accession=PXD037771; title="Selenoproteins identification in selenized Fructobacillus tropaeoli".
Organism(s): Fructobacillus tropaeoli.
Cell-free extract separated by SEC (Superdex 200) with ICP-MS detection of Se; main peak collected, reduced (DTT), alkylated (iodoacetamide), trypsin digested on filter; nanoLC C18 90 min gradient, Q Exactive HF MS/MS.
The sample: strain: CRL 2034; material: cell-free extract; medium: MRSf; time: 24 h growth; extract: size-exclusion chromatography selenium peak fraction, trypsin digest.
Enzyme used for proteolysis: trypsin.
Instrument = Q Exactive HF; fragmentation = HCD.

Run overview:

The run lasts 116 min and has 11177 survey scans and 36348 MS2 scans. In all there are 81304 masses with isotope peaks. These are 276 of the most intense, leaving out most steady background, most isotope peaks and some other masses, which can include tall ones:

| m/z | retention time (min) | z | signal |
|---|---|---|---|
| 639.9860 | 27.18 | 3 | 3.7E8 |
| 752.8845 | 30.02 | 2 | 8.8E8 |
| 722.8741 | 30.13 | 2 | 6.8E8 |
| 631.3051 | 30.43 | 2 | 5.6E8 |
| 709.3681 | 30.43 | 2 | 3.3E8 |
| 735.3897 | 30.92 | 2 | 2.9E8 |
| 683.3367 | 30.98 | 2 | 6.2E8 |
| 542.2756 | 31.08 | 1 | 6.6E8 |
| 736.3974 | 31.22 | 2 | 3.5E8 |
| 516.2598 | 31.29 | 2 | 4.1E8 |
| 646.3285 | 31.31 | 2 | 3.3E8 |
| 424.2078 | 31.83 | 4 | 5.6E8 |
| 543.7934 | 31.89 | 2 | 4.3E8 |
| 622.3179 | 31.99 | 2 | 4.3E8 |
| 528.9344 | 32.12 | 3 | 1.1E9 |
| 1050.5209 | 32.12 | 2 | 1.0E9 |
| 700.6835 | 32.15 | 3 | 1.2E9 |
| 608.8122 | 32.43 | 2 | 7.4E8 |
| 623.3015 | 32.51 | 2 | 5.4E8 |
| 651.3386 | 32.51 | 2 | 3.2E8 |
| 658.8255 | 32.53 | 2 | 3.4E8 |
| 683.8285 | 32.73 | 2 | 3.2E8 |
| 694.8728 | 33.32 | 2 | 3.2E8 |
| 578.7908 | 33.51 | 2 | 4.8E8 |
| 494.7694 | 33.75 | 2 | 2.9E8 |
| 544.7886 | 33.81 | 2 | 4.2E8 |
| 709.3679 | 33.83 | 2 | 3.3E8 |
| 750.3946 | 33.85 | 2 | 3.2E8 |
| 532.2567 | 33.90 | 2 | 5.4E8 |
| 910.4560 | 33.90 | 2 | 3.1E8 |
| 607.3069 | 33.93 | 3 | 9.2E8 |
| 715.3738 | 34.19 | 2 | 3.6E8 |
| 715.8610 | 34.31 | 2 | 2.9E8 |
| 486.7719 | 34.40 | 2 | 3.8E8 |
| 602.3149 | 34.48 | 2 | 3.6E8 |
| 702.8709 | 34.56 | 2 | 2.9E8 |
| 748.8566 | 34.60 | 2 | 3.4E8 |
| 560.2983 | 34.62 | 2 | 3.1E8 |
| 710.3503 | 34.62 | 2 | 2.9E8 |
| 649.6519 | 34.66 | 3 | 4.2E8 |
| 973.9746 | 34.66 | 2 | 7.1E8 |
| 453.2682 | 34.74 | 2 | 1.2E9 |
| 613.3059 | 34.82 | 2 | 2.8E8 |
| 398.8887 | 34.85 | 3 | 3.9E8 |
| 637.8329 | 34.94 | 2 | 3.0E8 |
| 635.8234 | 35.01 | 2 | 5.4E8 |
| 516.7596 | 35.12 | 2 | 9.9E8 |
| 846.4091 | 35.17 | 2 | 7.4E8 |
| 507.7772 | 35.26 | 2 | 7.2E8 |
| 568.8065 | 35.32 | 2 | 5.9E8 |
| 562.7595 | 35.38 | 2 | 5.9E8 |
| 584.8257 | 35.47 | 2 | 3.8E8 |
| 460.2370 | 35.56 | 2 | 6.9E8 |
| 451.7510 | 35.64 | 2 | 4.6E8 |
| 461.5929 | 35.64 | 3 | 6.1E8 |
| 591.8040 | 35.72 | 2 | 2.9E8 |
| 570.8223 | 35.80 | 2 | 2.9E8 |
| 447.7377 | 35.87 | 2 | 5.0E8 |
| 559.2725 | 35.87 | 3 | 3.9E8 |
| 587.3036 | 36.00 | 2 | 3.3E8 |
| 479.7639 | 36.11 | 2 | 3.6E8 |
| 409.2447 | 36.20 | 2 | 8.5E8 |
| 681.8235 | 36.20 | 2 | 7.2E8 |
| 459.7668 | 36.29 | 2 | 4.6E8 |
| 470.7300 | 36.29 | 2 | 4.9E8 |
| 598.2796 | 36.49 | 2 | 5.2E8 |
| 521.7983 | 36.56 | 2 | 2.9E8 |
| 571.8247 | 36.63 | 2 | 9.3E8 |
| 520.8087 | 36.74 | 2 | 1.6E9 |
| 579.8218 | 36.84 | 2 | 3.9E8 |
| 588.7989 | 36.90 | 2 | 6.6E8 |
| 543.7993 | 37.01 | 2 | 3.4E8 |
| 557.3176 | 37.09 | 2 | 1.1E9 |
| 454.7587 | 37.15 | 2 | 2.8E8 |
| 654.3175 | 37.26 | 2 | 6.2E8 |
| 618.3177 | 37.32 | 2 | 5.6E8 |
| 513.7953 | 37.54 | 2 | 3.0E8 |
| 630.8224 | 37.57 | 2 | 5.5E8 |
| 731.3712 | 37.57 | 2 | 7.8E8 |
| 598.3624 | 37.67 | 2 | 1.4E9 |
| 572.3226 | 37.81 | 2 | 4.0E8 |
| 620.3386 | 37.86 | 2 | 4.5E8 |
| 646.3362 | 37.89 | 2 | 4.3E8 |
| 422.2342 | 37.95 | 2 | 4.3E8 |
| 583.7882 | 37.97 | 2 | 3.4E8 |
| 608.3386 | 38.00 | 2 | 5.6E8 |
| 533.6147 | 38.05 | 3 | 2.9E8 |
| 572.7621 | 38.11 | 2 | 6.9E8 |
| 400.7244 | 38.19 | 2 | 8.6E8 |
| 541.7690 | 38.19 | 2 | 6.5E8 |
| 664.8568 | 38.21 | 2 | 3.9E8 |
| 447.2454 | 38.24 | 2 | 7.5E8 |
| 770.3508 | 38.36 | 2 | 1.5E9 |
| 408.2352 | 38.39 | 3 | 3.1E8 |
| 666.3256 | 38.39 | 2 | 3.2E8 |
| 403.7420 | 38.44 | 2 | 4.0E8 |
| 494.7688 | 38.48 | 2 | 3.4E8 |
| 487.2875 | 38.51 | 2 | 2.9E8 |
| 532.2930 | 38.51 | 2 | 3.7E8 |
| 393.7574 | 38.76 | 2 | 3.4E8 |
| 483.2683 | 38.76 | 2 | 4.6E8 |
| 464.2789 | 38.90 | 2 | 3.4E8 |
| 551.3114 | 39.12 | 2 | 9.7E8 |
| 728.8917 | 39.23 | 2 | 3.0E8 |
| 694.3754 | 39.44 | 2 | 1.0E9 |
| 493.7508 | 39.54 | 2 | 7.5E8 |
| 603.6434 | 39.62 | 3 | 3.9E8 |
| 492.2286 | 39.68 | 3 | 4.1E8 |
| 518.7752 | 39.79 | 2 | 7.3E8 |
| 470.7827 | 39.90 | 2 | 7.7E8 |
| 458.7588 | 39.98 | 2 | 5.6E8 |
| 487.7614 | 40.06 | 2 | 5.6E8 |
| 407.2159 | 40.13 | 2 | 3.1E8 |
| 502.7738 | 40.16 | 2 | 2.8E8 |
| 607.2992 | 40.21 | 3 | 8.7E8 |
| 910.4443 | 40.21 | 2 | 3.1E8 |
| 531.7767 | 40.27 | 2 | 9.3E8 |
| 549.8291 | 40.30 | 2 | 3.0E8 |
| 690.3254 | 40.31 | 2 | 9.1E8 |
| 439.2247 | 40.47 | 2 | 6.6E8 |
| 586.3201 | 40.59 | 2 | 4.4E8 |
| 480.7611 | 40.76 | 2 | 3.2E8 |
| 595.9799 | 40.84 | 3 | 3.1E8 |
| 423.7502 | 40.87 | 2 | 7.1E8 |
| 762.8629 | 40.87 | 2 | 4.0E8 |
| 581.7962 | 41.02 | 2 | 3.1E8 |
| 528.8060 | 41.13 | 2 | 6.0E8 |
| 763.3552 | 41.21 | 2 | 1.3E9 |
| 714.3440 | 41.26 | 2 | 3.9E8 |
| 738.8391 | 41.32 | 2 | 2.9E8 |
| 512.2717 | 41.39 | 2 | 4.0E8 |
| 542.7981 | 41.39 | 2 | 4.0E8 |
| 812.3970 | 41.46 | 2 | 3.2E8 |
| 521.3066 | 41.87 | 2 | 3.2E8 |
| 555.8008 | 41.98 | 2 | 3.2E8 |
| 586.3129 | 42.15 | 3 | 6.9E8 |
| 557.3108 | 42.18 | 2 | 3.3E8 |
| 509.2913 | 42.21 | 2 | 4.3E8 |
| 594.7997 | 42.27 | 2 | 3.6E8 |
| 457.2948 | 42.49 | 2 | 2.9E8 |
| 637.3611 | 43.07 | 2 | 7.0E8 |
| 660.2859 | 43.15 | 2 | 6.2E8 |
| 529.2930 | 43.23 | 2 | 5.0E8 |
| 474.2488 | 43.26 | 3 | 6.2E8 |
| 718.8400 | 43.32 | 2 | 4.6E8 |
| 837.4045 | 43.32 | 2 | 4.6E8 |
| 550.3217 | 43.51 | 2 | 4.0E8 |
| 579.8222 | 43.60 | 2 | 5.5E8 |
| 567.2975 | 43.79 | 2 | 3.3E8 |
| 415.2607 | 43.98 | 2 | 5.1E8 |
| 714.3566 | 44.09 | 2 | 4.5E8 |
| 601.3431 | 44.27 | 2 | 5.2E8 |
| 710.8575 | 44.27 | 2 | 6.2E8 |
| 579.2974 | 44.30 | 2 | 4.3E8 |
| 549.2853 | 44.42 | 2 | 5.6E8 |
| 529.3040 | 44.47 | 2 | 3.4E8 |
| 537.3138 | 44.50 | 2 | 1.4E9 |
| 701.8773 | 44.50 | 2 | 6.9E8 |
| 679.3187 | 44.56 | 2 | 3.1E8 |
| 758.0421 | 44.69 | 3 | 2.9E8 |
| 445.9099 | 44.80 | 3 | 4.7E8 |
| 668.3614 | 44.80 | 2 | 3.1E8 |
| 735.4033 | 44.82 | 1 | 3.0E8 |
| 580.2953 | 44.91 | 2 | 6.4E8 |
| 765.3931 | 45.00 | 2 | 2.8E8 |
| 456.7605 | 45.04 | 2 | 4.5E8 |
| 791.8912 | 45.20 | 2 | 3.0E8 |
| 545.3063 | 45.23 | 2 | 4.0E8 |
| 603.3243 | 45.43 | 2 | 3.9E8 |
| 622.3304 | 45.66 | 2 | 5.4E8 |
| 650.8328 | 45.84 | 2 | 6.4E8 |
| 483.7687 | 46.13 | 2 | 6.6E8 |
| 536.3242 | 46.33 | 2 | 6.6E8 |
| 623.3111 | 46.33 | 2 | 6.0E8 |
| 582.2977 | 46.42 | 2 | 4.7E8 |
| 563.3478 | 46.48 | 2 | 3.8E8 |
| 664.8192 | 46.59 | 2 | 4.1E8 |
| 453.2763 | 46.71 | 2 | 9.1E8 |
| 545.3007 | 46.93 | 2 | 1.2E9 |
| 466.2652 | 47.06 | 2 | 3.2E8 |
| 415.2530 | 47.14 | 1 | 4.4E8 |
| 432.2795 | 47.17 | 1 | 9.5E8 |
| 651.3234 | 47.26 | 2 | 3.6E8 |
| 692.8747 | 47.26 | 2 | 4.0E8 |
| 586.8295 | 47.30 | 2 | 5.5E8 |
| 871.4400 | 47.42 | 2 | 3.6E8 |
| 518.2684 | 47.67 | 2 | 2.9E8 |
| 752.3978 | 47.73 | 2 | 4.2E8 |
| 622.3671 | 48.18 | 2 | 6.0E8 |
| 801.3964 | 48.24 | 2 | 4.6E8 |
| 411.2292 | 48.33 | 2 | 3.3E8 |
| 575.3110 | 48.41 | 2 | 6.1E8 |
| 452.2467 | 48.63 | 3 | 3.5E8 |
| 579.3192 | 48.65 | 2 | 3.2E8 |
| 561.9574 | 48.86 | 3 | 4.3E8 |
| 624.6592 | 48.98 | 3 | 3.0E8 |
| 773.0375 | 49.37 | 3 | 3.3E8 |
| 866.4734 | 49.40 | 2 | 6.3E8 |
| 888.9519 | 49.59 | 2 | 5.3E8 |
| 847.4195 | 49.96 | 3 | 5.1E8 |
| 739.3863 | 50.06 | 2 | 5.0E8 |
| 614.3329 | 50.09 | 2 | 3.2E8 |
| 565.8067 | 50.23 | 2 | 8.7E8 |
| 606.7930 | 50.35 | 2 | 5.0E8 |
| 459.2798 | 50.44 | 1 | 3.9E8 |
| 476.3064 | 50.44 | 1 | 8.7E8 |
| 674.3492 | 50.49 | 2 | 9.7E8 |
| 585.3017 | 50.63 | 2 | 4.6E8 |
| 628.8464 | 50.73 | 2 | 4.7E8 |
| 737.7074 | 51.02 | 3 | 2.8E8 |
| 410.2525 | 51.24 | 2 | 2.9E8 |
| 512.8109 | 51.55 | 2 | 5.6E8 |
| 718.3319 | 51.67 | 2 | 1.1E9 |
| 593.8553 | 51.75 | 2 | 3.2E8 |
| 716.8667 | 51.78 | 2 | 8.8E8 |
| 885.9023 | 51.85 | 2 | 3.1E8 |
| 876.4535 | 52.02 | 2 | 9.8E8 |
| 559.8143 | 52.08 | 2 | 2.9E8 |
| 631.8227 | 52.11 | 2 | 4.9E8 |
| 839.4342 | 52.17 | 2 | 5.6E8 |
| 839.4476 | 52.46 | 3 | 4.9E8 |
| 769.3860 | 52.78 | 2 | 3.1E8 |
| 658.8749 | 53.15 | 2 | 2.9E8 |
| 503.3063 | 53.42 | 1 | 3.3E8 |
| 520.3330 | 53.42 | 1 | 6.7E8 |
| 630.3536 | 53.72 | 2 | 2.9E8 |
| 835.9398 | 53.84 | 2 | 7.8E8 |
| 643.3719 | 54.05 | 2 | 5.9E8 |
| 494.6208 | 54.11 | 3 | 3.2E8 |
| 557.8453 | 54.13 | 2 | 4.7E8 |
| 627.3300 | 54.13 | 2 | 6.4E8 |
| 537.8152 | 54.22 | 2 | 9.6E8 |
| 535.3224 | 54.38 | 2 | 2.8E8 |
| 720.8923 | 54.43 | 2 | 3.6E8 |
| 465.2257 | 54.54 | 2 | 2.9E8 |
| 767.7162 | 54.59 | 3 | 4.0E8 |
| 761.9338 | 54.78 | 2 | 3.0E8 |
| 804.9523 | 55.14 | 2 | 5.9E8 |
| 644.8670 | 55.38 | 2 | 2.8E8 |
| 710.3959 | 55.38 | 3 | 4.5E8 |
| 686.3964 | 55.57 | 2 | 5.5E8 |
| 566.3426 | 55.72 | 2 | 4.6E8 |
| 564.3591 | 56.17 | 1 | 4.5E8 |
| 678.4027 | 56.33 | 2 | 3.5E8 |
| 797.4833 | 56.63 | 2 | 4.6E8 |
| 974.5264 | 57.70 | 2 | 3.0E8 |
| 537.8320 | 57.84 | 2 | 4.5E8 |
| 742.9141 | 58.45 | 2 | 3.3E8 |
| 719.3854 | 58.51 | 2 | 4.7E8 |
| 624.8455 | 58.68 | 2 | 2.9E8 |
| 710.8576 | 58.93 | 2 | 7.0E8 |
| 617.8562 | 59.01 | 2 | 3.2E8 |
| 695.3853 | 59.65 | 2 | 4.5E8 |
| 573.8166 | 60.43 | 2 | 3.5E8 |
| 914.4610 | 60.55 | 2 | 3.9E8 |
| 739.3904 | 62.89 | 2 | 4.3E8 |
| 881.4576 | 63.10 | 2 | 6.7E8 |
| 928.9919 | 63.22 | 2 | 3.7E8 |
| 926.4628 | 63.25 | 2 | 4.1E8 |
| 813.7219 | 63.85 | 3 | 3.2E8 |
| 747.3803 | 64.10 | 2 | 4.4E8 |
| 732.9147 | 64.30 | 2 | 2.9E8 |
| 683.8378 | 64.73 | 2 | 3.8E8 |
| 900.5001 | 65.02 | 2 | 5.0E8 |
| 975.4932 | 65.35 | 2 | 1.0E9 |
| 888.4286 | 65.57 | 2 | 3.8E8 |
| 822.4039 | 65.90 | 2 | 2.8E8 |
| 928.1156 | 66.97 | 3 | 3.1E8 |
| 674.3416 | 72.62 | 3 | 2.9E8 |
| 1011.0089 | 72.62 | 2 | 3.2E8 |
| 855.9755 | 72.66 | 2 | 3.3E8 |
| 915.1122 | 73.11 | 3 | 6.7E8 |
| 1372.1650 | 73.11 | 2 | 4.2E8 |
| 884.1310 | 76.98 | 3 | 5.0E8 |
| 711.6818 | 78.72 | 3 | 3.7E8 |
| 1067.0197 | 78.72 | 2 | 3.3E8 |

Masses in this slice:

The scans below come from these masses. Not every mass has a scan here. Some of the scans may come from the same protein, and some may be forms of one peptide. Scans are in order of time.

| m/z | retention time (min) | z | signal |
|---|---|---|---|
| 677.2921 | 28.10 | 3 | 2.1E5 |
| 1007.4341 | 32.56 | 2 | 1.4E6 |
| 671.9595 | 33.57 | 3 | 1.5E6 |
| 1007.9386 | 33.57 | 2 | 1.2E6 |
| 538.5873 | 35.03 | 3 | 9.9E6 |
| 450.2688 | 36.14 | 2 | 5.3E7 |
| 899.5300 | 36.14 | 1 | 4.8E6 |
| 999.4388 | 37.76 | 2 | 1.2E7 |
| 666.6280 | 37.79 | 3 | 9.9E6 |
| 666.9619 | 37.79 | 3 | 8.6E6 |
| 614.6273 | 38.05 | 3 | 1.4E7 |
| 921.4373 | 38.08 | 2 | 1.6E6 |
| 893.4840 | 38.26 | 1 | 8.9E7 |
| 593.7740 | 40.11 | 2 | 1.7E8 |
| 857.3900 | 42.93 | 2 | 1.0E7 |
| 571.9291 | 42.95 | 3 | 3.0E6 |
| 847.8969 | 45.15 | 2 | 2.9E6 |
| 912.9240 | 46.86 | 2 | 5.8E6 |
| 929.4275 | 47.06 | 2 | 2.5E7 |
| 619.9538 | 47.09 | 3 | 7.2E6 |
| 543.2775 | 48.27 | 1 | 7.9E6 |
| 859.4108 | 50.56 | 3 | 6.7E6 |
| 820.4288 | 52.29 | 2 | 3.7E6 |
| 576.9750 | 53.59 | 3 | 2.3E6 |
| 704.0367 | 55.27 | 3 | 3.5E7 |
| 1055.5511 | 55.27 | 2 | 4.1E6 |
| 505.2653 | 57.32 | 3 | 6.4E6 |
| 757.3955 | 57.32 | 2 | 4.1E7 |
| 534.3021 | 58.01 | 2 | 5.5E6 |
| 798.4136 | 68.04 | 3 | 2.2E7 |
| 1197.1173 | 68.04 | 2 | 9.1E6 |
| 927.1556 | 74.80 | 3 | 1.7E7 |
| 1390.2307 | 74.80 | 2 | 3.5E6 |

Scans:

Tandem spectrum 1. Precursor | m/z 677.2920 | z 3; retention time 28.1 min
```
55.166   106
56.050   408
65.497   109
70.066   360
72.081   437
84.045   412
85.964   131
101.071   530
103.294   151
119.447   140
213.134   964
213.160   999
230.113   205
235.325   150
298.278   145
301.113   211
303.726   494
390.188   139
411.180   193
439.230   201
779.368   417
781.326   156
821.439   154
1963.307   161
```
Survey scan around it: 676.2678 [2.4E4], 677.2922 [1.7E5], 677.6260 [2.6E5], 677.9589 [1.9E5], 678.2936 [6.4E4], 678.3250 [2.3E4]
Peak identities:
- 439.230: y3
- 779.368: y6
- 390.188: y6(2+)
- 411.180: b4-NH3
- 101.071: a1
- 230.113: a2
- 301.113: internal-QGD
- 70.066: imm. P
- 72.081: imm. V
- 84.045: imm. E-H2O
Suggested sequence: QEAVM[Oxidation]TQGDQM[Oxidation]PNETYR
Estimated probability: 60%

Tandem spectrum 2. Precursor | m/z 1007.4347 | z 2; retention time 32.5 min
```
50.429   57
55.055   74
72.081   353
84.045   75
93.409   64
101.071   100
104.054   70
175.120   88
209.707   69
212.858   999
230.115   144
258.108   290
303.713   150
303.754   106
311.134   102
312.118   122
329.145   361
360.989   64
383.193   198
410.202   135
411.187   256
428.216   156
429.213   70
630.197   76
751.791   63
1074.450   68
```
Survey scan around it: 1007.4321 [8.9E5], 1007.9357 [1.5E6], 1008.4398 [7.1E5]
Peak identities:
- 175.120: y1
- 258.108: b2
- 329.145: b3
- 428.216: b4
- 311.134: b3-H2O
- 312.118: b3-NH3
- 410.202: b4-H2O
- 411.187: b4-NH3
- 101.071: a1
- 230.115: a2
- 72.081: imm. V
- 84.045: imm. E-H2O
- 104.054: imm. M
Suggested sequence: QEAVMTQGDQM[Oxidation]PNETYR
Estimated probability: 80%
Also possible: QEAVM[Oxidation]TQGDQMPNETYR (confidence 5%)

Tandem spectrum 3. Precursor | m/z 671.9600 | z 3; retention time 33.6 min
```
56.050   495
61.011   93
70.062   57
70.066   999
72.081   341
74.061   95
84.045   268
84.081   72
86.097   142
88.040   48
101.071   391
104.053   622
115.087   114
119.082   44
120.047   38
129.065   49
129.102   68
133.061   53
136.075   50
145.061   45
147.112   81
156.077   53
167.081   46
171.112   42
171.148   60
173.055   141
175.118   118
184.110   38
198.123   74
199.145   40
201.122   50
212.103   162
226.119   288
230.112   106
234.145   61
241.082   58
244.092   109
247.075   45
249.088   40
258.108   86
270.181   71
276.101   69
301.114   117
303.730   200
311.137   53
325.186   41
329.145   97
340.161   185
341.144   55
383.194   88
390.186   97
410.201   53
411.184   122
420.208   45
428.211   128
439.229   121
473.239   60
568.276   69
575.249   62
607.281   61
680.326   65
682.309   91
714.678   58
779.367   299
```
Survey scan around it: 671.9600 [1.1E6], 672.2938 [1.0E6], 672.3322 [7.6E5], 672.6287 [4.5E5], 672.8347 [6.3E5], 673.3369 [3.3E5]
Peak identities:
- 175.118: y1
- 439.229: y3
- 568.276: y4
- 682.309: y5
- 779.367: y6
- 390.186: y6(2+)
- 258.108: b2
- 329.145: b3
- 428.211: b4
- 575.249: b5
- 241.082: b2-NH3
- 311.137: b3-H2O
- 410.201: b4-H2O
- 411.184: b4-NH3
- 101.071: a1
- 230.112: a2
- 145.061: internal-GD-CO
- 171.112: internal-AV
- 173.055: internal-GD
- 212.103: internal-PN
- 244.092: internal-DQ
- 249.088: internal-M[Oxidation]T
- 301.114: internal-QGD
- 341.144: internal-PNE
- 70.066: imm. P
- 72.081: imm. V
- 74.061: imm. T
- 84.045: imm. E-H2O
- 88.040: imm. D
- 104.053: imm. M
- 136.075: imm. Y
Suggested sequence: QEAVM[Oxidation]TQGDQMPNETYR
Estimated probability: 55%
Also possible: QEAVMTQGDQM[Oxidation]PNETYR (confidence 40%)

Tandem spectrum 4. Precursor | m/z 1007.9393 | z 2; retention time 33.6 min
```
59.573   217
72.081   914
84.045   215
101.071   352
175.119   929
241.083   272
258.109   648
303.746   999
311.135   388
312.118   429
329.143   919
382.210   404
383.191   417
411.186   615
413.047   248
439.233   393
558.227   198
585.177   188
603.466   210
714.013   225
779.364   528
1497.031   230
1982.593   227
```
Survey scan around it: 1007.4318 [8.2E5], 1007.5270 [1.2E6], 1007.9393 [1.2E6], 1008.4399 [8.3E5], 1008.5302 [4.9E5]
Peak identities:
- 175.119: y1
- 439.233: y3
- 779.364: y6
- 258.109: b2
- 329.143: b3
- 241.083: b2-NH3
- 311.135: b3-H2O
- 312.118: b3-NH3
- 411.186: b4-NH3
- 558.227: b5-NH3
- 101.071: a1
- 72.081: imm. V
- 84.045: imm. E-H2O
Suggested sequence: QEAVM[Oxidation]TQGDQMPNETYR picked at isotope +1
Estimated probability: 80%
Also possible: QEAVMTQGDQM[Oxidation]PNETYR picked at isotope +1 (confidence 10%)

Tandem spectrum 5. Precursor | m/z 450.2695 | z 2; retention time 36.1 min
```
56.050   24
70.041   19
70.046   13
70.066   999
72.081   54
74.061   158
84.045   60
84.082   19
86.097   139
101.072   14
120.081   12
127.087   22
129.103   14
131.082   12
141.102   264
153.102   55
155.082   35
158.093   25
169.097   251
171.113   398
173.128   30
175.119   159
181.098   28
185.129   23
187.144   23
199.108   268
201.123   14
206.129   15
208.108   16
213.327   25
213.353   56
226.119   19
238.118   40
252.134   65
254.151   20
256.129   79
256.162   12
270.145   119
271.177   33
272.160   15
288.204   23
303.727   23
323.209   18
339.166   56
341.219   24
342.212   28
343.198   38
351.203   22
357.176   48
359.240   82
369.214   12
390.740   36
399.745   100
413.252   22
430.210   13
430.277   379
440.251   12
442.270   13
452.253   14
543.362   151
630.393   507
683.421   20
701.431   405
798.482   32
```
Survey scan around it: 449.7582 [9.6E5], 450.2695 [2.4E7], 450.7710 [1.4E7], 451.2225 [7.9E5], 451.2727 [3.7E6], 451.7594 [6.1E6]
Peak identities:
- 175.119: y1
- 288.204: y2
- 359.240: y3
- 430.277: y4
- 543.362: y5
- 630.393: y6
- 701.431: y7
- 798.482: y8
- 399.745: y8(2+)
- 199.108: b2
- 270.145: b3
- 357.176: b4
- 158.093: y1-NH3
- 271.177: y2-NH3
- 342.212: y3-NH3
- 413.252: y4-NH3
- 683.421: y7-H2O
- 390.740: y8-H2O(2+)
- 181.098: b2-H2O
- 252.134: b3-H2O
- 339.166: b4-H2O
- 452.253: b5-H2O
- 74.061: a1
- 171.113: a2
- 141.102: internal-PA-CO
- 169.097: internal-PA
- 173.128: internal-SI-CO
- 185.129: internal-IA
- 201.123: internal-SI
- 238.118: internal-PAS-H2O
- 254.151: internal-ASI-H2O
- 256.129: internal-PAS
- 272.160: internal-ASI
- 343.198: internal-ASIA
- 369.214: internal-PASI
- 440.251: internal-PASIA
- 70.066: imm. P
- 86.097: imm. L/I
Suggested sequence: TPASIAAIR
Estimated probability: 90%

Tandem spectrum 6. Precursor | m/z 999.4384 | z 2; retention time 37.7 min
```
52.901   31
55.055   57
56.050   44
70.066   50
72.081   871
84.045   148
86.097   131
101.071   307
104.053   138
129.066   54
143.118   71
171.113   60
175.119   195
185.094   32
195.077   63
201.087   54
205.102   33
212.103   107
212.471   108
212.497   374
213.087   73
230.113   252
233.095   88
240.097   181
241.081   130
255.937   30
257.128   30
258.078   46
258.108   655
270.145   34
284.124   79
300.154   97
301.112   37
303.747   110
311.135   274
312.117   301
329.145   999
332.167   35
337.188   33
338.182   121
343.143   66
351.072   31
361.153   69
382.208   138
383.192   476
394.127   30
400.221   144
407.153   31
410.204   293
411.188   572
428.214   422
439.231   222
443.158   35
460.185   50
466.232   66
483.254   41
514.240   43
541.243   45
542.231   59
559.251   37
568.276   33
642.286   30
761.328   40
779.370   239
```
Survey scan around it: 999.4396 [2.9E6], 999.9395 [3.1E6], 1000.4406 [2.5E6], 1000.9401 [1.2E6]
Peak identities:
- 175.119: y1
- 338.182: y2
- 439.231: y3
- 568.276: y4
- 779.370: y6
- 258.108: b2
- 329.145: b3
- 428.214: b4
- 559.251: b5
- 240.097: b2-H2O
- 241.081: b2-NH3
- 311.135: b3-H2O
- 312.117: b3-NH3
- 410.204: b4-H2O
- 411.188: b4-NH3
- 541.243: b5-H2O
- 542.231: b5-NH3
- 642.286: b6-H2O
- 101.071: a1
- 230.113: a2
- 400.221: a4
- 143.118: internal-AV-CO
- 171.113: internal-AV
- 201.087: internal-EA
- 205.102: internal-MT-CO
- 212.103: internal-PN
- 233.095: internal-MT
- 300.154: internal-EAV
- 301.112: internal-QGD
- 332.167: internal-VMT
- 343.143: internal-MPN
- 361.153: internal-MTQ
- 70.066: imm. P
- 72.081: imm. V
- 84.045: imm. E-H2O
- 104.053: imm. M
Suggested sequence: QEAVMTQGDQMPNETYR
Estimated probability: 99%

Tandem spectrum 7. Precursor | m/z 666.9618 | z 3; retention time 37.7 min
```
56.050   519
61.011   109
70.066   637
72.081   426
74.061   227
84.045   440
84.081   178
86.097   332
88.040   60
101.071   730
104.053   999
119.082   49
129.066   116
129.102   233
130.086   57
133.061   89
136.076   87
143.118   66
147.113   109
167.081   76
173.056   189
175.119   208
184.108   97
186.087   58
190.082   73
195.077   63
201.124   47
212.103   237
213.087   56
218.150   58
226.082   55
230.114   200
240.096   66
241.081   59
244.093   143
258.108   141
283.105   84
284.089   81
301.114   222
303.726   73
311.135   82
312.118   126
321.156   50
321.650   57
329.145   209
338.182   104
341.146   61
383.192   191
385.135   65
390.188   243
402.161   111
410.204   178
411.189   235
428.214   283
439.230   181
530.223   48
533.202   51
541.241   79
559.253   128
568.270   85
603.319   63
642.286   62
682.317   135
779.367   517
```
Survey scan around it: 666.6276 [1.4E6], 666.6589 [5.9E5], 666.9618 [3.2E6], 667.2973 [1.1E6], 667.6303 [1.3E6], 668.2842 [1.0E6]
Peak identities:
- 175.119: y1
- 338.182: y2
- 439.230: y3
- 568.270: y4
- 682.317: y5
- 779.367: y6
- 390.188: y6(2+)
- 258.108: b2
- 329.145: b3
- 428.214: b4
- 559.253: b5
- 321.156: y2-NH3
- 240.096: b2-H2O
- 241.081: b2-NH3
- 311.135: b3-H2O
- 312.118: b3-NH3
- 410.204: b4-H2O
- 411.189: b4-NH3
- 541.241: b5-H2O
- 642.286: b6-H2O
- 101.071: a1
- 230.114: a2
- 173.056: internal-GD
- 184.108: internal-PN-CO
- 186.087: internal-QG
- 212.103: internal-PN
- 244.093: internal-DQ
- 301.114: internal-QGD
- 341.146: internal-PNE
- 402.161: internal-TQGD
- 70.066: imm. P
- 72.081: imm. V
- 74.061: imm. T
- 84.045: imm. E-H2O
- 88.040: imm. D
- 104.053: imm. M
- 136.076: imm. Y
Suggested sequence: QEAVMTQGDQMPNETYR picked at isotope +1
Estimated probability: 99%

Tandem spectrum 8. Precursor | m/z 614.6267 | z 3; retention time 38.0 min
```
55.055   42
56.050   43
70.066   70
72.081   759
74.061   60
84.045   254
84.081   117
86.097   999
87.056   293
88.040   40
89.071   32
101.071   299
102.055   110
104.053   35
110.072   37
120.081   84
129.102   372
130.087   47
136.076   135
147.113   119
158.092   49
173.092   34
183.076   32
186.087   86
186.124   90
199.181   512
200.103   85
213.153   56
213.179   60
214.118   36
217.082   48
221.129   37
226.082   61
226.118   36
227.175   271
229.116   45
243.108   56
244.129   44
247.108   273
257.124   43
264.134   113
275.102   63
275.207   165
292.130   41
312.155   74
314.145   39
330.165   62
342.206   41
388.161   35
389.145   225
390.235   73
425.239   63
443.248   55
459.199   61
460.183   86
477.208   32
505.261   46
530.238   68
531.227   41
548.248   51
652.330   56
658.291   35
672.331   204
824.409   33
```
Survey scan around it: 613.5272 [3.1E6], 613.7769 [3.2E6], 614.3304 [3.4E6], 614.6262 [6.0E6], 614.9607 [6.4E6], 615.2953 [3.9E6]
Peak identities:
- 147.113: y1
- 74.061: y1(2+)
- 275.207: y2
- 390.235: y3
- 505.261: y4
- 652.330: y5
- 824.409: y7
- 292.130: b2
- 477.208: b4
- 548.248: b5
- 129.102: y1-H2O
- 130.087: y1-NH3
- 244.129: y4-H2O(2+)
- 275.102: b2-NH3
- 388.161: b3-H2O
- 389.145: b3-NH3
- 459.199: b4-H2O
- 460.183: b4-NH3
- 530.238: b5-H2O
- 658.291: b6-H2O
- 101.071: a1
- 264.134: a2
- 257.124: internal-NAA
- 314.145: internal-AQN
- 72.081: imm. V
- 84.045: imm. E-H2O
- 84.081: imm. K-NH3
- 87.056: imm. N
- 88.040: imm. D
- 102.055: imm. E
- 120.081: imm. F
- 136.076: imm. Y
Suggested sequence: QYNAAQNVEATFDDKK
Estimated probability: 99%

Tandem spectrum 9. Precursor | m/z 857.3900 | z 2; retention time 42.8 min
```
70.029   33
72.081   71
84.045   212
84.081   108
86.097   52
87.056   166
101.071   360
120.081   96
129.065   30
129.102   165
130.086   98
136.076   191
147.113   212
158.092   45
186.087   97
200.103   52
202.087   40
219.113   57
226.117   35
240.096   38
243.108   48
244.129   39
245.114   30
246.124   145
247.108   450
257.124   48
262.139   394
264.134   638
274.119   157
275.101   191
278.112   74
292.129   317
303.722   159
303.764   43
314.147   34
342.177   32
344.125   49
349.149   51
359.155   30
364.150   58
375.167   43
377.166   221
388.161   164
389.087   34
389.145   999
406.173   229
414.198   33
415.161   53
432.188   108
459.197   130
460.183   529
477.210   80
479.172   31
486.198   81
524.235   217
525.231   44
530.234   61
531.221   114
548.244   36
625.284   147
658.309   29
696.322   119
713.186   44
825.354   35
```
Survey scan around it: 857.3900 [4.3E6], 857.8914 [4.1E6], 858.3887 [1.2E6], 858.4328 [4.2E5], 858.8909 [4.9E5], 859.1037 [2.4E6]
Against scan 8, this peptide measures about 128.09 Da lighter. Recurring here: that scan's b2, b4, b5 and y1. Moved by the same mass: that scan's y3 to 262.139 (y2 here), y4 to 377.166 (y3 here), y5 to 524.235 (y4 here), y7 to 696.322 (y6 here).
Peak identities:
- 147.113: y1
- 262.139: y2
- 377.166: y3
- 524.235: y4
- 625.284: y5
- 696.322: y6
- 825.354: y7
- 292.129: b2
- 406.173: b3
- 477.210: b4
- 548.244: b5
- 129.102: y1-H2O
- 130.086: y1-NH3
- 244.129: y2-H2O
- 245.114: y2-NH3
- 359.155: y3-H2O
- 274.119: b2-H2O
- 275.101: b2-NH3
- 388.161: b3-H2O
- 389.145: b3-NH3
- 459.197: b4-H2O
- 460.183: b4-NH3
- 530.234: b5-H2O
- 531.221: b5-NH3
- 101.071: a1
- 264.134: a2
- 158.092: internal-NA-CO
- 186.087: internal-NA
- 200.103: internal-AQ
- 243.108: internal-QN
- 257.124: internal-NAA
- 278.112: internal-YN
- 314.147: internal-AQN
- 342.177: internal-QNV
- 349.149: internal-YNA
- 364.150: internal-TFD
- 414.198: internal-NVEA
- 72.081: imm. V
- 84.045: imm. E-H2O
- 84.081: imm. K-NH3
- 87.056: imm. N
- 120.081: imm. F
- 136.076: imm. Y
Suggested sequence: QYNAAQNVEATFDDK
Estimated probability: 99%

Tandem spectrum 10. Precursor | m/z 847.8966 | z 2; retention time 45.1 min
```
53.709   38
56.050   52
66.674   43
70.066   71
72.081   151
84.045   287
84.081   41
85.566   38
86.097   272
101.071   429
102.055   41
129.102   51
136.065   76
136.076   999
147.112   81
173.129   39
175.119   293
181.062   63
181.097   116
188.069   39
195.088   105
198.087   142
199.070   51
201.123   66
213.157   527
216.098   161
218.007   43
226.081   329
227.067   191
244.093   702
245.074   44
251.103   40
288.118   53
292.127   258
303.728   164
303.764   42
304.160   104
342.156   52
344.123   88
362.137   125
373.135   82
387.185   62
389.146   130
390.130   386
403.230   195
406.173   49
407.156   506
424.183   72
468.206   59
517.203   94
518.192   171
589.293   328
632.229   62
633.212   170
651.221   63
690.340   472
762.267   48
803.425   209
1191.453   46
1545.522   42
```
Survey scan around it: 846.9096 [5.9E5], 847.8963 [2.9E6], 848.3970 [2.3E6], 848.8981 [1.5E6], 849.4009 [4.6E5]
Peak identities:
- 175.119: y1
- 304.160: y2
- 403.230: y3
- 589.293: y5
- 690.340: y6
- 803.425: y7
- 244.093: b2
- 407.156: b3
- 226.081: b2-H2O
- 227.067: b2-NH3
- 389.146: b3-H2O
- 390.130: b3-NH3
- 517.203: b4-H2O
- 518.192: b4-NH3
- 632.229: b5-H2O
- 633.212: b5-NH3
- 101.071: a1
- 216.098: a2
- 245.074: internal-DE
- 288.118: internal-TGE
- 292.127: internal-YQ
- 373.135: internal-QDE
- 387.185: internal-TGEV
- 72.081: imm. V
- 84.045: imm. E-H2O
- 86.097: imm. L/I
- 102.055: imm. E
- 136.076: imm. Y
Suggested sequence: QDYQDEIITGEVER
Estimated probability: 99%

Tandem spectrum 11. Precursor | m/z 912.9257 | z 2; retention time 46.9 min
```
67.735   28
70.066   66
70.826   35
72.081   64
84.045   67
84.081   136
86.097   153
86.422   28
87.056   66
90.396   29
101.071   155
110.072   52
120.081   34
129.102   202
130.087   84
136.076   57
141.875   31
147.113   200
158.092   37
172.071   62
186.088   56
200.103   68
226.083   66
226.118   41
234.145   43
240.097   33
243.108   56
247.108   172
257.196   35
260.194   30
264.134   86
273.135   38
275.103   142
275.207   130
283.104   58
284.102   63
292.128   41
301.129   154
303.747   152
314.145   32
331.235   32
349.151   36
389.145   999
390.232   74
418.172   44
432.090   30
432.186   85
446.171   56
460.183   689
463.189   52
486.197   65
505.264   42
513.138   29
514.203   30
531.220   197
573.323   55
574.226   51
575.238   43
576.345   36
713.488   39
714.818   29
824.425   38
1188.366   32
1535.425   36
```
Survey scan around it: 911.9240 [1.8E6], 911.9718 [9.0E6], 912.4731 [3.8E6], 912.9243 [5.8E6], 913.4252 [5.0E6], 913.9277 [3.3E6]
Against scan 8, the neutral mass is about 17.02 Da lighter. Recurring here: that scan's y1, y2, y3 and y4. Moved by the same mass: that scan's b2 to 275.103, b4 to 460.183, b5 to 531.220.
Peak identities:
- 147.113: y1
- 275.207: y2
- 390.232: y3
- 505.264: y4
- 275.103: b2
- 389.145: b3
- 460.183: b4
- 531.220: b5
- 129.102: y1-H2O
- 130.087: y1-NH3
- 257.196: y2-H2O
- 84.045: a1
- 247.108: a2
- 432.186: a4
- 158.092: internal-NA-CO
- 186.088: internal-NA
- 200.103: internal-AQ
- 243.108: internal-QN
- 314.145: internal-AQN
- 349.151: internal-YNA
- 72.081: imm. V
- 84.081: imm. K-NH3
- 87.056: imm. N
- 101.071: imm. Q
- 120.081: imm. F
- 136.076: imm. Y
Suggested sequence: [Gln->pyro-Glu]-QYNAAQNVEATFDDKK
Estimated probability: 99%

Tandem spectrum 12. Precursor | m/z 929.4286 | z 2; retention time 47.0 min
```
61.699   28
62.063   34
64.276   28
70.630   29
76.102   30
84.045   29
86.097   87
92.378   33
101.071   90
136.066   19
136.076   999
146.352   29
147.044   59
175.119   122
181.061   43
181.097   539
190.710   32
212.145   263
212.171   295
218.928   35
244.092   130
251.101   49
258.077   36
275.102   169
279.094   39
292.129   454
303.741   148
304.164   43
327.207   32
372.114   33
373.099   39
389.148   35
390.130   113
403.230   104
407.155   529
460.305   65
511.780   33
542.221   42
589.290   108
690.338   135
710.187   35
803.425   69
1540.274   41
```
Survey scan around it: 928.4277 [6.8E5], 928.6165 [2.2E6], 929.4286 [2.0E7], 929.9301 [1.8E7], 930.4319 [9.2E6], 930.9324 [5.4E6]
Against scan 10, the neutral mass is about 163.06 Da heavier. Shared peaks include scan 10's y1, y2, y3, y5, y6 and y7. Moved by the same mass: that scan's b2 to 407.155 (b3 here).
Peak identities:
- 175.119: y1
- 304.164: y2
- 403.230: y3
- 589.290: y5
- 690.338: y6
- 803.425: y7
- 292.129: b2
- 407.155: b3
- 275.102: b2-NH3
- 389.148: b3-H2O
- 390.130: b3-NH3
- 244.092: internal-QD
- 84.045: imm. E-H2O
- 86.097: imm. L/I
- 101.071: imm. Q
- 136.076: imm. Y
Suggested sequence: YQDYQDEIITGEVER
Estimated probability: 99%

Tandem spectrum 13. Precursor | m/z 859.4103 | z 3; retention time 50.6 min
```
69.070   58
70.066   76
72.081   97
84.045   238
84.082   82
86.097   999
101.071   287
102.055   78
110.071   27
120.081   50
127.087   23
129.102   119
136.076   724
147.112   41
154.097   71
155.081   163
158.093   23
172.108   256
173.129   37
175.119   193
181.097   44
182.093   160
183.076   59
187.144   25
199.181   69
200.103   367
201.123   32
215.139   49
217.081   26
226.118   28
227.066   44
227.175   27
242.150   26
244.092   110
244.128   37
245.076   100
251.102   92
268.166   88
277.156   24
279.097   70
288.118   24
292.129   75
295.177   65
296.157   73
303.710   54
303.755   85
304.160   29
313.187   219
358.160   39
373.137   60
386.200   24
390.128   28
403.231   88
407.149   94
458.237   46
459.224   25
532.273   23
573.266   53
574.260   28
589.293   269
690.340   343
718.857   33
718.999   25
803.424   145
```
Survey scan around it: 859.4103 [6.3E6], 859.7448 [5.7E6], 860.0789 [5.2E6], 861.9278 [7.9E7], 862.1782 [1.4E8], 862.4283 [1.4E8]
Against scan 12, the neutral mass is about 718.37 Da heavier. Shared peaks include that scan's y1, y2, y3, y5, y6 and y7.
Peak identities:
- 175.119: y1
- 304.160: y2
- 403.231: y3
- 532.273: y4
- 589.293: y5
- 690.340: y6
- 803.424: y7
- 200.103: b2
- 313.187: b3
- 158.093: y1-NH3
- 386.200: y3-NH3
- 182.093: b2-H2O
- 183.076: b2-NH3
- 295.177: b3-H2O
- 296.157: b3-NH3
- 458.237: b4-H2O
- 459.224: b4-NH3
- 573.266: b5-H2O
- 101.071: a1
- 172.108: a2
- 187.144: internal-IT-CO
- 199.181: internal-II-CO
- 215.139: internal-IT
- 217.081: internal-DE-CO
- 227.066: internal-DE-H2O
- 227.175: internal-II
- 244.092: internal-QD
- 244.128: internal-DK
- 245.076: internal-DE
- 251.102: internal-YD-CO
- 277.156: internal-IY
- 279.097: internal-YD
- 288.118: internal-TGE
- 292.129: internal-YQ
- 358.160: internal-DEI
- 373.137: internal-QDE
- 72.081: imm. V
- 84.045: imm. E-H2O
- 84.082: imm. K-NH3
- 86.097: imm. L/I
- 102.055: imm. E
- 136.076: imm. Y
Suggested sequence: QAIYDKYQDYQDEIITGEVER
Estimated probability: 90%

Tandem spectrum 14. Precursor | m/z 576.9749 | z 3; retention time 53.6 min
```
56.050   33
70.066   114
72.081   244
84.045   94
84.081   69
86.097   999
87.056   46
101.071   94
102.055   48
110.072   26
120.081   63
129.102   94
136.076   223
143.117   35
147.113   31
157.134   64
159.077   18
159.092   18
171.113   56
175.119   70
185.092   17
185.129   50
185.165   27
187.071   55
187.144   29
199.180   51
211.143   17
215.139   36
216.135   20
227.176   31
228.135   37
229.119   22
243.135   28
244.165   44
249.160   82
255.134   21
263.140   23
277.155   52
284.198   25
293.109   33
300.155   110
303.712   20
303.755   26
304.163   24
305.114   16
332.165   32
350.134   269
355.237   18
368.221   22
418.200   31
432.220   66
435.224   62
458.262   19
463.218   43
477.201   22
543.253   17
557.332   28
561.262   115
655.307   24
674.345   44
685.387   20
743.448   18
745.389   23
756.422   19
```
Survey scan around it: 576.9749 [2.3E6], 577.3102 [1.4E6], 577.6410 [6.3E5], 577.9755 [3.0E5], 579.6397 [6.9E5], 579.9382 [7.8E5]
Peak identities:
- 175.119: y1
- 304.163: y2
- 432.220: y3
- 561.262: y4
- 674.345: y5
- 745.389: y6
- 216.135: b2
- 458.262: b4
- 557.332: b5
- 685.387: b6
- 756.422: b7
- 543.253: y4-H2O
- 157.134: internal-AL-CO
- 159.077: internal-DA-CO
- 185.129: internal-AL
- 187.071: internal-DA
- 215.139: internal-EL-CO
- 228.135: internal-VQ
- 229.119: internal-LD
- 243.135: internal-EL
- 300.155: internal-ALD
- 72.081: imm. V
- 84.045: imm. E-H2O
- 84.081: imm. K-NH3
- 86.097: imm. L/I
- 101.071: imm. Q
- 102.055: imm. E
Suggested sequence: SKELVQALDALEQER
Estimated probability: 99%

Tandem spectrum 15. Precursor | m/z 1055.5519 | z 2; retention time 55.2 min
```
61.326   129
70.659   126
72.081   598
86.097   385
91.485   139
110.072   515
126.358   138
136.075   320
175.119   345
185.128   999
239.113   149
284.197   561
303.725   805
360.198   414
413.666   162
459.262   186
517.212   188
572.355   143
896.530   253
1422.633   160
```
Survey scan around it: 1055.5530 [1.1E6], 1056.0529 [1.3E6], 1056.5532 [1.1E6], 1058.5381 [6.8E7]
Peak identities:
- 175.119: y1
- 360.198: y3
- 459.262: y4
- 572.355: y5
- 896.530: y9
- 185.128: b2
- 284.197: b3
- 239.113: internal-TH
- 72.081: imm. V
- 86.097: imm. L/I
- 110.072: imm. H
- 136.075: imm. Y
Suggested sequence: IAVYTHDADLDPVGALVGQR
Estimated probability: 90%

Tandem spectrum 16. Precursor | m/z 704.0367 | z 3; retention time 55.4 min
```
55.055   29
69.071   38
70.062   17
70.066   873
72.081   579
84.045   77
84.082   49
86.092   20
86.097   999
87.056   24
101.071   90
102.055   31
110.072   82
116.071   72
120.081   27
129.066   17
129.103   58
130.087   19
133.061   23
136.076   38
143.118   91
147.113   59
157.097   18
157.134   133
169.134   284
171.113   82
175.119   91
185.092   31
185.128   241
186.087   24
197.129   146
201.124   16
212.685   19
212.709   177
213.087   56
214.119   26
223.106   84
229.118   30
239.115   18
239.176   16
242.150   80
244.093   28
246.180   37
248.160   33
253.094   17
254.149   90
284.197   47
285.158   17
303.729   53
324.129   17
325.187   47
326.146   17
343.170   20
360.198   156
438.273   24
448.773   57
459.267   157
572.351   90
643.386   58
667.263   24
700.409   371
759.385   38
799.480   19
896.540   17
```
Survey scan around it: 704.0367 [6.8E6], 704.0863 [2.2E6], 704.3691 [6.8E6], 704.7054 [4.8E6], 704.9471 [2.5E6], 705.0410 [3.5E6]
Same neutral mass as scan 15, in a different charge state and at about the same time. Shared peaks include that scan's b2, b3, y1, y3, y4, y5 and y9.
Peak identities:
- 175.119: y1
- 360.198: y3
- 459.267: y4
- 572.351: y5
- 643.386: y6
- 700.409: y7
- 799.480: y8
- 896.540: y9
- 448.773: y9(2+)
- 185.128: b2
- 284.197: b3
- 343.170: y3-NH3
- 157.134: a2
- 129.066: internal-GA
- 129.103: internal-VG-CO
- 143.118: internal-AV-CO
- 157.097: internal-VG
- 169.134: internal-PV-CO
- 171.113: internal-AV
- 185.092: internal-DP-CO
- 186.087: internal-GQ
- 197.129: internal-PV
- 201.124: internal-DL-CO
- 213.087: internal-DP
- 229.118: internal-DL
- 239.115: internal-TH
- 242.150: internal-GAL
- 253.094: internal-HD
- 254.149: internal-PVG
- 285.158: internal-VGQ
- 324.129: internal-HDA
- 325.187: internal-PVGA
- 438.273: internal-PVGAL
- 70.066: imm. P
- 72.081: imm. V
- 84.045: imm. Q-NH3
- 86.097: imm. L/I
- 101.071: imm. Q
- 110.072: imm. H
- 136.076: imm. Y
Suggested sequence: IAVYTHDADLDPVGALVGQR
Estimated probability: 99%

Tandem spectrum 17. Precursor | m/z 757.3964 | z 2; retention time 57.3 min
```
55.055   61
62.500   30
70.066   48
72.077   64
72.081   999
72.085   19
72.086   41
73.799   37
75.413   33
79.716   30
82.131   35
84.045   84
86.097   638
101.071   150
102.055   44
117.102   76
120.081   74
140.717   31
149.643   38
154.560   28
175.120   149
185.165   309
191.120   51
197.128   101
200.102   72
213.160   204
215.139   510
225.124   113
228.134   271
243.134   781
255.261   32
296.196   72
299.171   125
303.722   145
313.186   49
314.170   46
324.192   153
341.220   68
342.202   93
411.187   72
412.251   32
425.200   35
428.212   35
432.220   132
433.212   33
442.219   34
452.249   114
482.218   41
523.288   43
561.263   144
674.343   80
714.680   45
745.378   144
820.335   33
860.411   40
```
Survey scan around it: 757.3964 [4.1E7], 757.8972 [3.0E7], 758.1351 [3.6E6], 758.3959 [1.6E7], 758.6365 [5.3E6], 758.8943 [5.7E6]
Compared with scan 14, this peptide measures about 215.12 Da lighter. The peaks in common include that scan's y1, y3, y4, y5 and y6. Shifted by that mass: scan 14's b4 to 243.134 (b2 here), b5 to 342.202 (b3 here).
Peak identities:
- 175.120: y1
- 432.220: y3
- 561.263: y4
- 674.343: y5
- 745.378: y6
- 860.411: y7
- 243.134: b2
- 342.202: b3
- 225.124: b2-H2O
- 324.192: b3-H2O
- 452.249: b4-H2O
- 523.288: b5-H2O
- 102.055: a1
- 215.139: a2
- 185.165: internal-LV-CO
- 200.102: internal-QA
- 213.160: internal-LV
- 228.134: internal-VQ
- 299.171: internal-VQA
- 313.186: internal-QAL
- 314.170: internal-ALE
- 341.220: internal-LVQ
- 428.212: internal-QALD
- 72.081: imm. V
- 84.045: imm. E-H2O
- 86.097: imm. L/I
- 101.071: imm. Q
Suggested sequence: ELVQALDALEQER
Estimated probability: 99%

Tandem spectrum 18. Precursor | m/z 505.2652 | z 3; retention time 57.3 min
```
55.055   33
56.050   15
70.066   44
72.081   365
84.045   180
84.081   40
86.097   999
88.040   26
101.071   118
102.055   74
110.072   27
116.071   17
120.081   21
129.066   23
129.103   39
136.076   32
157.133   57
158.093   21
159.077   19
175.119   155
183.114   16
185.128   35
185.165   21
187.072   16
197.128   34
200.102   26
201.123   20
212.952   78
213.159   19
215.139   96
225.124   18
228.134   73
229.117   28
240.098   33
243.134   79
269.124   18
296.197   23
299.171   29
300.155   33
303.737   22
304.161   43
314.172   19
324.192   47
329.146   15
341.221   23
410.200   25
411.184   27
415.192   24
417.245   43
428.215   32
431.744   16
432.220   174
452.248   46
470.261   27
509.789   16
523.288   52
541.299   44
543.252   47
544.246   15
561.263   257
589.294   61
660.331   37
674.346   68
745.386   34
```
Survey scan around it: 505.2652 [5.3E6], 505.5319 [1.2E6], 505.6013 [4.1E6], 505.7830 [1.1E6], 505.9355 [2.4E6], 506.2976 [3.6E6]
The same neutral mass as scan 17, at another charge and at about the same time. Recurring here: that scan's b2, y1, y3, y4, y5 and y6.
Peak identities:
- 175.119: y1
- 304.161: y2
- 432.220: y3
- 561.263: y4
- 674.346: y5
- 745.386: y6
- 243.134: b2
- 470.261: b4
- 541.299: b5
- 158.093: y1-NH3
- 415.192: y3-NH3
- 543.252: y4-H2O
- 225.124: b2-H2O
- 324.192: b3-H2O
- 452.248: b4-H2O
- 523.288: b5-H2O
- 102.055: a1
- 215.139: a2
- 157.133: internal-AL-CO
- 159.077: internal-DA-CO
- 185.128: internal-AL
- 185.165: internal-LV-CO
- 187.072: internal-DA
- 200.102: internal-QA
- 201.123: internal-LD-CO
- 213.159: internal-LV
- 228.134: internal-VQ
- 229.117: internal-LD
- 299.171: internal-VQA
- 300.155: internal-ALD
- 314.172: internal-ALE
- 341.221: internal-LVQ
- 428.215: internal-QALD
- 72.081: imm. V
- 84.045: imm. E-H2O
- 86.097: imm. L/I
- 88.040: imm. D
- 101.071: imm. Q
Suggested sequence: ELVQALDALEQER
Estimated probability: 99%

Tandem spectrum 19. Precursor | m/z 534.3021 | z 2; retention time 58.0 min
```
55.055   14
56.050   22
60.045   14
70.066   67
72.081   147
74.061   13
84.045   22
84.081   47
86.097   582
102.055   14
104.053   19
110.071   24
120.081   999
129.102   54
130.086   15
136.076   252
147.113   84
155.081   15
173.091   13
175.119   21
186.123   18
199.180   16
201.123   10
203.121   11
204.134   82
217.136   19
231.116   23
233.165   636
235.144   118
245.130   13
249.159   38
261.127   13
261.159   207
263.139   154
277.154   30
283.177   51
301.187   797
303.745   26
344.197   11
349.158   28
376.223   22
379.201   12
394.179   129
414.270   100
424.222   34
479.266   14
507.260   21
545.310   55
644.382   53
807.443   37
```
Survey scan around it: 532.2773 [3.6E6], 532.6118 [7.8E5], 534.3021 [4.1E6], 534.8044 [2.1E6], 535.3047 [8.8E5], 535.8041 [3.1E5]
Peak identities:
- 147.113: y1
- 204.134: y2
- 301.187: y3
- 414.270: y4
- 545.310: y5
- 644.382: y6
- 807.443: y7
- 261.159: b2
- 424.222: b3
- 129.102: y1-H2O
- 130.086: y1-NH3
- 186.123: y2-H2O
- 283.177: y3-H2O
- 233.165: a2
- 155.081: internal-PG
- 203.121: internal-VM-CO
- 217.136: internal-ML-CO
- 231.116: internal-VM
- 235.144: internal-YV-CO
- 245.130: internal-ML
- 249.159: internal-LY-CO
- 263.139: internal-YV
- 277.154: internal-LY
- 344.197: internal-VML
- 376.223: internal-LYV
- 394.179: internal-YVM
- 507.260: internal-LYVM
- 70.066: imm. P
- 72.081: imm. V
- 84.081: imm. K-NH3
- 86.097: imm. L/I
- 104.053: imm. M
- 120.081: imm. F
- 136.076: imm. Y
Suggested sequence: FLYVMLPGK
Estimated probability: 99%

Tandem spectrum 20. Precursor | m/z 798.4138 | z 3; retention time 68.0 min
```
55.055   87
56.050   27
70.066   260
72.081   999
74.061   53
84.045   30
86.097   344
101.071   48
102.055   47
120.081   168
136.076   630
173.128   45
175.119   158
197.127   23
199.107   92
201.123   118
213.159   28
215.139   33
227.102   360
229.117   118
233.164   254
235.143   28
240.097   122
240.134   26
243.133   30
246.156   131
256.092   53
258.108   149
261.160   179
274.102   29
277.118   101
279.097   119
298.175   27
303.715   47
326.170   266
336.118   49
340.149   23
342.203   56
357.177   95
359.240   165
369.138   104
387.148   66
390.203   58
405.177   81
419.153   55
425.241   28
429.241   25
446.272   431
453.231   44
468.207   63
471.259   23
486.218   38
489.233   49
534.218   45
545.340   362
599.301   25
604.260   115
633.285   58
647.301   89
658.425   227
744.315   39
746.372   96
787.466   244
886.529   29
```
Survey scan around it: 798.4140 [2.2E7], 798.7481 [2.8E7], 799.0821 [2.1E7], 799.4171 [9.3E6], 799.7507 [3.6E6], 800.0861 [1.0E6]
Peak identities:
- 175.119: y1
- 246.156: y2
- 359.240: y3
- 446.272: y4
- 545.340: y5
- 658.425: y6
- 787.466: y7
- 886.529: y8
- 261.160: b2
- 390.203: b3
- 647.301: b5
- 746.372: b6
- 429.241: y4-NH3
- 233.164: a2
- 173.128: internal-TV-CO
- 197.127: internal-VP
- 199.107: internal-PE-CO
- 201.123: internal-TV
- 213.159: internal-IV
- 215.139: internal-EI-CO
- 227.102: internal-PE
- 229.117: internal-EV
- 240.097: internal-EQ-H2O
- 243.133: internal-EI
- 256.092: internal-DGT-H2O
- 258.108: internal-EQ
- 274.102: internal-DGT
- 277.118: internal-FE
- 279.097: internal-YD
- 326.170: internal-EVP
- 336.118: internal-YDG
- 342.203: internal-VEI
- 357.177: internal-QEV
- 369.138: internal-EQE-H2O
- 387.148: internal-EQE
- 405.177: internal-FEQ
- 425.241: internal-VPEV
- 486.218: internal-EQEV
- 489.233: internal-PEVY
- 534.218: internal-FEQE
- 604.260: internal-PEVYD
- 70.066: imm. P
- 72.081: imm. V
- 74.061: imm. T
- 84.045: imm. E-H2O
- 86.097: imm. L/I
- 101.071: imm. Q
- 102.055: imm. E
- 120.081: imm. F
- 136.076: imm. Y
Suggested sequence: LFEQEVPEVYDGTVEIVSIAR
Estimated probability: 99%

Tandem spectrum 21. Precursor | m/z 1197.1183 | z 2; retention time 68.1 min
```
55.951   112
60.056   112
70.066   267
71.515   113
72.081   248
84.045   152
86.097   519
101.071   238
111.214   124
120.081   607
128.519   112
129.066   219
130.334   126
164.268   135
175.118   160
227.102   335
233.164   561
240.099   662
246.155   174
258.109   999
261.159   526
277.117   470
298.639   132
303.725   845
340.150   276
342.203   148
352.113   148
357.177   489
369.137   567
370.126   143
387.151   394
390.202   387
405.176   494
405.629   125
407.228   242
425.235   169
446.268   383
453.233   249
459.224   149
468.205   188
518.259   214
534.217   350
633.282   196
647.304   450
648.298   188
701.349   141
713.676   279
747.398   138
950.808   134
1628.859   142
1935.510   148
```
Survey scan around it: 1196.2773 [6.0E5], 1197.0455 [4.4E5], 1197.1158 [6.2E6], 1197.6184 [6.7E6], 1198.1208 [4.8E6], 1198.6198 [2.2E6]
Same neutral mass as scan 20, at another charge and at about the same time. The peaks in common include scan 20's b2, b3, b5, y1, y2 and y4.
Peak identities:
- 175.118: y1
- 246.155: y2
- 446.268: y4
- 261.159: b2
- 390.202: b3
- 518.259: b4
- 647.304: b5
- 233.164: a2
- 342.203: internal-VEI
- 357.177: internal-QEV
- 369.137: internal-EQE-H2O
- 387.151: internal-EQE
- 405.176: internal-FEQ
- 425.235: internal-VPEV
- 534.217: internal-FEQE
- 70.066: imm. P
- 72.081: imm. V
- 84.045: imm. E-H2O
- 86.097: imm. L/I
- 101.071: imm. Q
- 120.081: imm. F
Suggested sequence: LFEQEVPEVYDGTVEIVSIAR
Estimated probability: 90%

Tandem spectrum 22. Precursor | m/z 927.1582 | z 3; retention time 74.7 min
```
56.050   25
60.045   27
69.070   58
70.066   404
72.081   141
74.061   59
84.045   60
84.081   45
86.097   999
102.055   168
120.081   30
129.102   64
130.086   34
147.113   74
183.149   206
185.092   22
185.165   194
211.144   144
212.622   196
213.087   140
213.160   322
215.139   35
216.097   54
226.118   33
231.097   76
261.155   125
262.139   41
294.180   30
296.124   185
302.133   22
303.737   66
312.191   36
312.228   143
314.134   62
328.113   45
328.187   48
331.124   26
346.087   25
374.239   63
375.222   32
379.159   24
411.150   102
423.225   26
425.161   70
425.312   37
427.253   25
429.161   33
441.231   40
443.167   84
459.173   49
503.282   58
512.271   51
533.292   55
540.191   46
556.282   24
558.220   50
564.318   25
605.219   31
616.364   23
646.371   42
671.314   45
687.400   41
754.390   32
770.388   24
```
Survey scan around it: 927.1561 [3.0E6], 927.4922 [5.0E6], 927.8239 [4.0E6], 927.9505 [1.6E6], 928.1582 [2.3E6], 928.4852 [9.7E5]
Peak identities:
- 147.113: y1
- 74.061: y1(2+)
- 261.155: y2
- 374.239: y3
- 503.282: y4
- 616.364: y5
- 687.400: y6
- 564.318: y10(2+)
- 213.160: b2
- 312.228: b3
- 425.312: b4
- 770.388: b7
- 129.102: y1-H2O
- 130.086: y1-NH3
- 185.165: a2
- 183.149: internal-IP-CO
- 185.092: internal-DP-CO
- 211.144: internal-IP
- 213.087: internal-DP
- 215.139: internal-LT
- 231.097: internal-TE
- 294.180: internal-PLT-H2O
- 296.124: internal-PDT-H2O
- 302.133: internal-TEA
- 312.191: internal-PLT
- 314.134: internal-PDT
- 328.113: internal-DPD
- 328.187: internal-VLD
- 346.087: internal-DDD
- 427.253: internal-VVLD
- 429.161: internal-DPDT
- 441.231: internal-TEIP
- 459.173: internal-LDDD
- 512.271: internal-PLTEA
- 70.066: imm. P
- 72.081: imm. V
- 84.045: imm. E-H2O
- 84.081: imm. K-NH3
- 86.097: imm. L/I
- 102.055: imm. E
Suggested sequence: LVVLDDDLVDPDTEIPLTEALEINK
Estimated probability: 90%

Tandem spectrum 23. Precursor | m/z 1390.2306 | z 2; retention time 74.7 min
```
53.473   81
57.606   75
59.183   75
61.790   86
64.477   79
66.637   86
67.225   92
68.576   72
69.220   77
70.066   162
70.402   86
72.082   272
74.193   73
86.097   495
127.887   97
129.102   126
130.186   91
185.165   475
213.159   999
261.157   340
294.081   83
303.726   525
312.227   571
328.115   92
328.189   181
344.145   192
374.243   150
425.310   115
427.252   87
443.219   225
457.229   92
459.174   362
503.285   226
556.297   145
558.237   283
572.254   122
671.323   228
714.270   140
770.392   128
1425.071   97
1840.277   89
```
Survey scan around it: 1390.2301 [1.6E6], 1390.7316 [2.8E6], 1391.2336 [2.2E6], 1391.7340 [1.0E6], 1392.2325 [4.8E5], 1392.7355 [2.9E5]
The same neutral mass as scan 22, at another charge and at about the same time. Shared peaks include scan 22's b2, b3, b4, b7, y2, y3 and y4.
Peak identities:
- 261.157: y2
- 374.243: y3
- 503.285: y4
- 213.159: b2
- 312.227: b3
- 425.310: b4
- 770.392: b7
- 129.102: y1-H2O
- 185.165: a2
- 328.115: internal-DPD
- 344.145: internal-LDD
- 427.252: internal-VVLD
- 459.174: internal-LDDD
- 70.066: imm. P
- 72.082: imm. V
- 86.097: imm. L/I
Suggested sequence: LVVLDDDLVDPDTEIPLTEALEINK
Estimated probability: 90%

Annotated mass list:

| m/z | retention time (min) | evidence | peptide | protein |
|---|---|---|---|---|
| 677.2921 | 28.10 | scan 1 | QEAVM[Oxidation]TQGDQM[Oxidation]PNETYR (uncertain) | nusA, if the peptide is right |
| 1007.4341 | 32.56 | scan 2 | QEAVMTQGDQM[Oxidation]PNETYR (site uncertain) | nusA |
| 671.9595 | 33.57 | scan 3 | QEAVM[Oxidation]TQGDQMPNETYR (site uncertain) | nusA |
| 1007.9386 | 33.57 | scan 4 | QEAVM[Oxidation]TQGDQMPNETYR picked at isotope +1 (site uncertain) | nusA |
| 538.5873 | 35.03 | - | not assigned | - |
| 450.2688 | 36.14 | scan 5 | TPASIAAIR | - |
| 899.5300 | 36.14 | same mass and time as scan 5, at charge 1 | TPASIAAIR | - |
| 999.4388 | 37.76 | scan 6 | QEAVMTQGDQMPNETYR | nusA |
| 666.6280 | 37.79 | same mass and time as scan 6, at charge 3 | QEAVMTQGDQMPNETYR | nusA |
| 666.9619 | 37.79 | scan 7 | QEAVMTQGDQMPNETYR picked at isotope +1 | nusA |
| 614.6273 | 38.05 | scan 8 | QYNAAQNVEATFDDKK | nusA |
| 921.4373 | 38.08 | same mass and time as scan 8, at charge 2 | QYNAAQNVEATFDDKK | nusA |
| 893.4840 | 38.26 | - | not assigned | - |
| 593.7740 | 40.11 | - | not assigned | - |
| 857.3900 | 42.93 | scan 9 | QYNAAQNVEATFDDK | nusA |
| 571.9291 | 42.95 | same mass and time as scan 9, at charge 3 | QYNAAQNVEATFDDK | nusA |
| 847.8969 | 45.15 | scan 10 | QDYQDEIITGEVER | nusA |
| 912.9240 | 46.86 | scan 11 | [Gln->pyro-Glu]-QYNAAQNVEATFDDKK | nusA |
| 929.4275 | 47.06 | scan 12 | YQDYQDEIITGEVER | nusA |
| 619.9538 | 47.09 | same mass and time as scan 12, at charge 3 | YQDYQDEIITGEVER | nusA |
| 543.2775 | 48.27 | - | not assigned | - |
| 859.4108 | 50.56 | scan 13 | QAIYDKYQDYQDEIITGEVER | nusA |
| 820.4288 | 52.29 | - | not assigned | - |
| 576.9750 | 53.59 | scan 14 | SKELVQALDALEQER | nusA |
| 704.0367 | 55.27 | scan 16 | IAVYTHDADLDPVGALVGQR | nusA |
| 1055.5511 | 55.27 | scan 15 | IAVYTHDADLDPVGALVGQR | nusA |
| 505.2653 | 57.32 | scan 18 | ELVQALDALEQER | nusA |
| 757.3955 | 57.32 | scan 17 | ELVQALDALEQER | nusA |
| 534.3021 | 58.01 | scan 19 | FLYVMLPGK | nusA |
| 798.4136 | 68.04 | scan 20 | LFEQEVPEVYDGTVEIVSIAR | nusA |
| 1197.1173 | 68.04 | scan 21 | LFEQEVPEVYDGTVEIVSIAR | nusA |
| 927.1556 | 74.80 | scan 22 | LVVLDDDLVDPDTEIPLTEALEINK | nusA |
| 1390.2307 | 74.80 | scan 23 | LVVLDDDLVDPDTEIPLTEALEINK | nusA |

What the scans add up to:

- Scans 2, 3, 4, 6, 7, 8, 9, 10, 11, 12, 13, 14, 15, 16, 17, 18, 19, 20, 21, 22 and 23: 12 peptides of Transcription termination/antitermination protein NusA (nusA, A0ABM9MMN9). These scans cover residues 2-16, 38-53, 63-87, 126-146, 151-176, 210-230 and 238-257 of its 390 residues. Scan 1 may belong here too.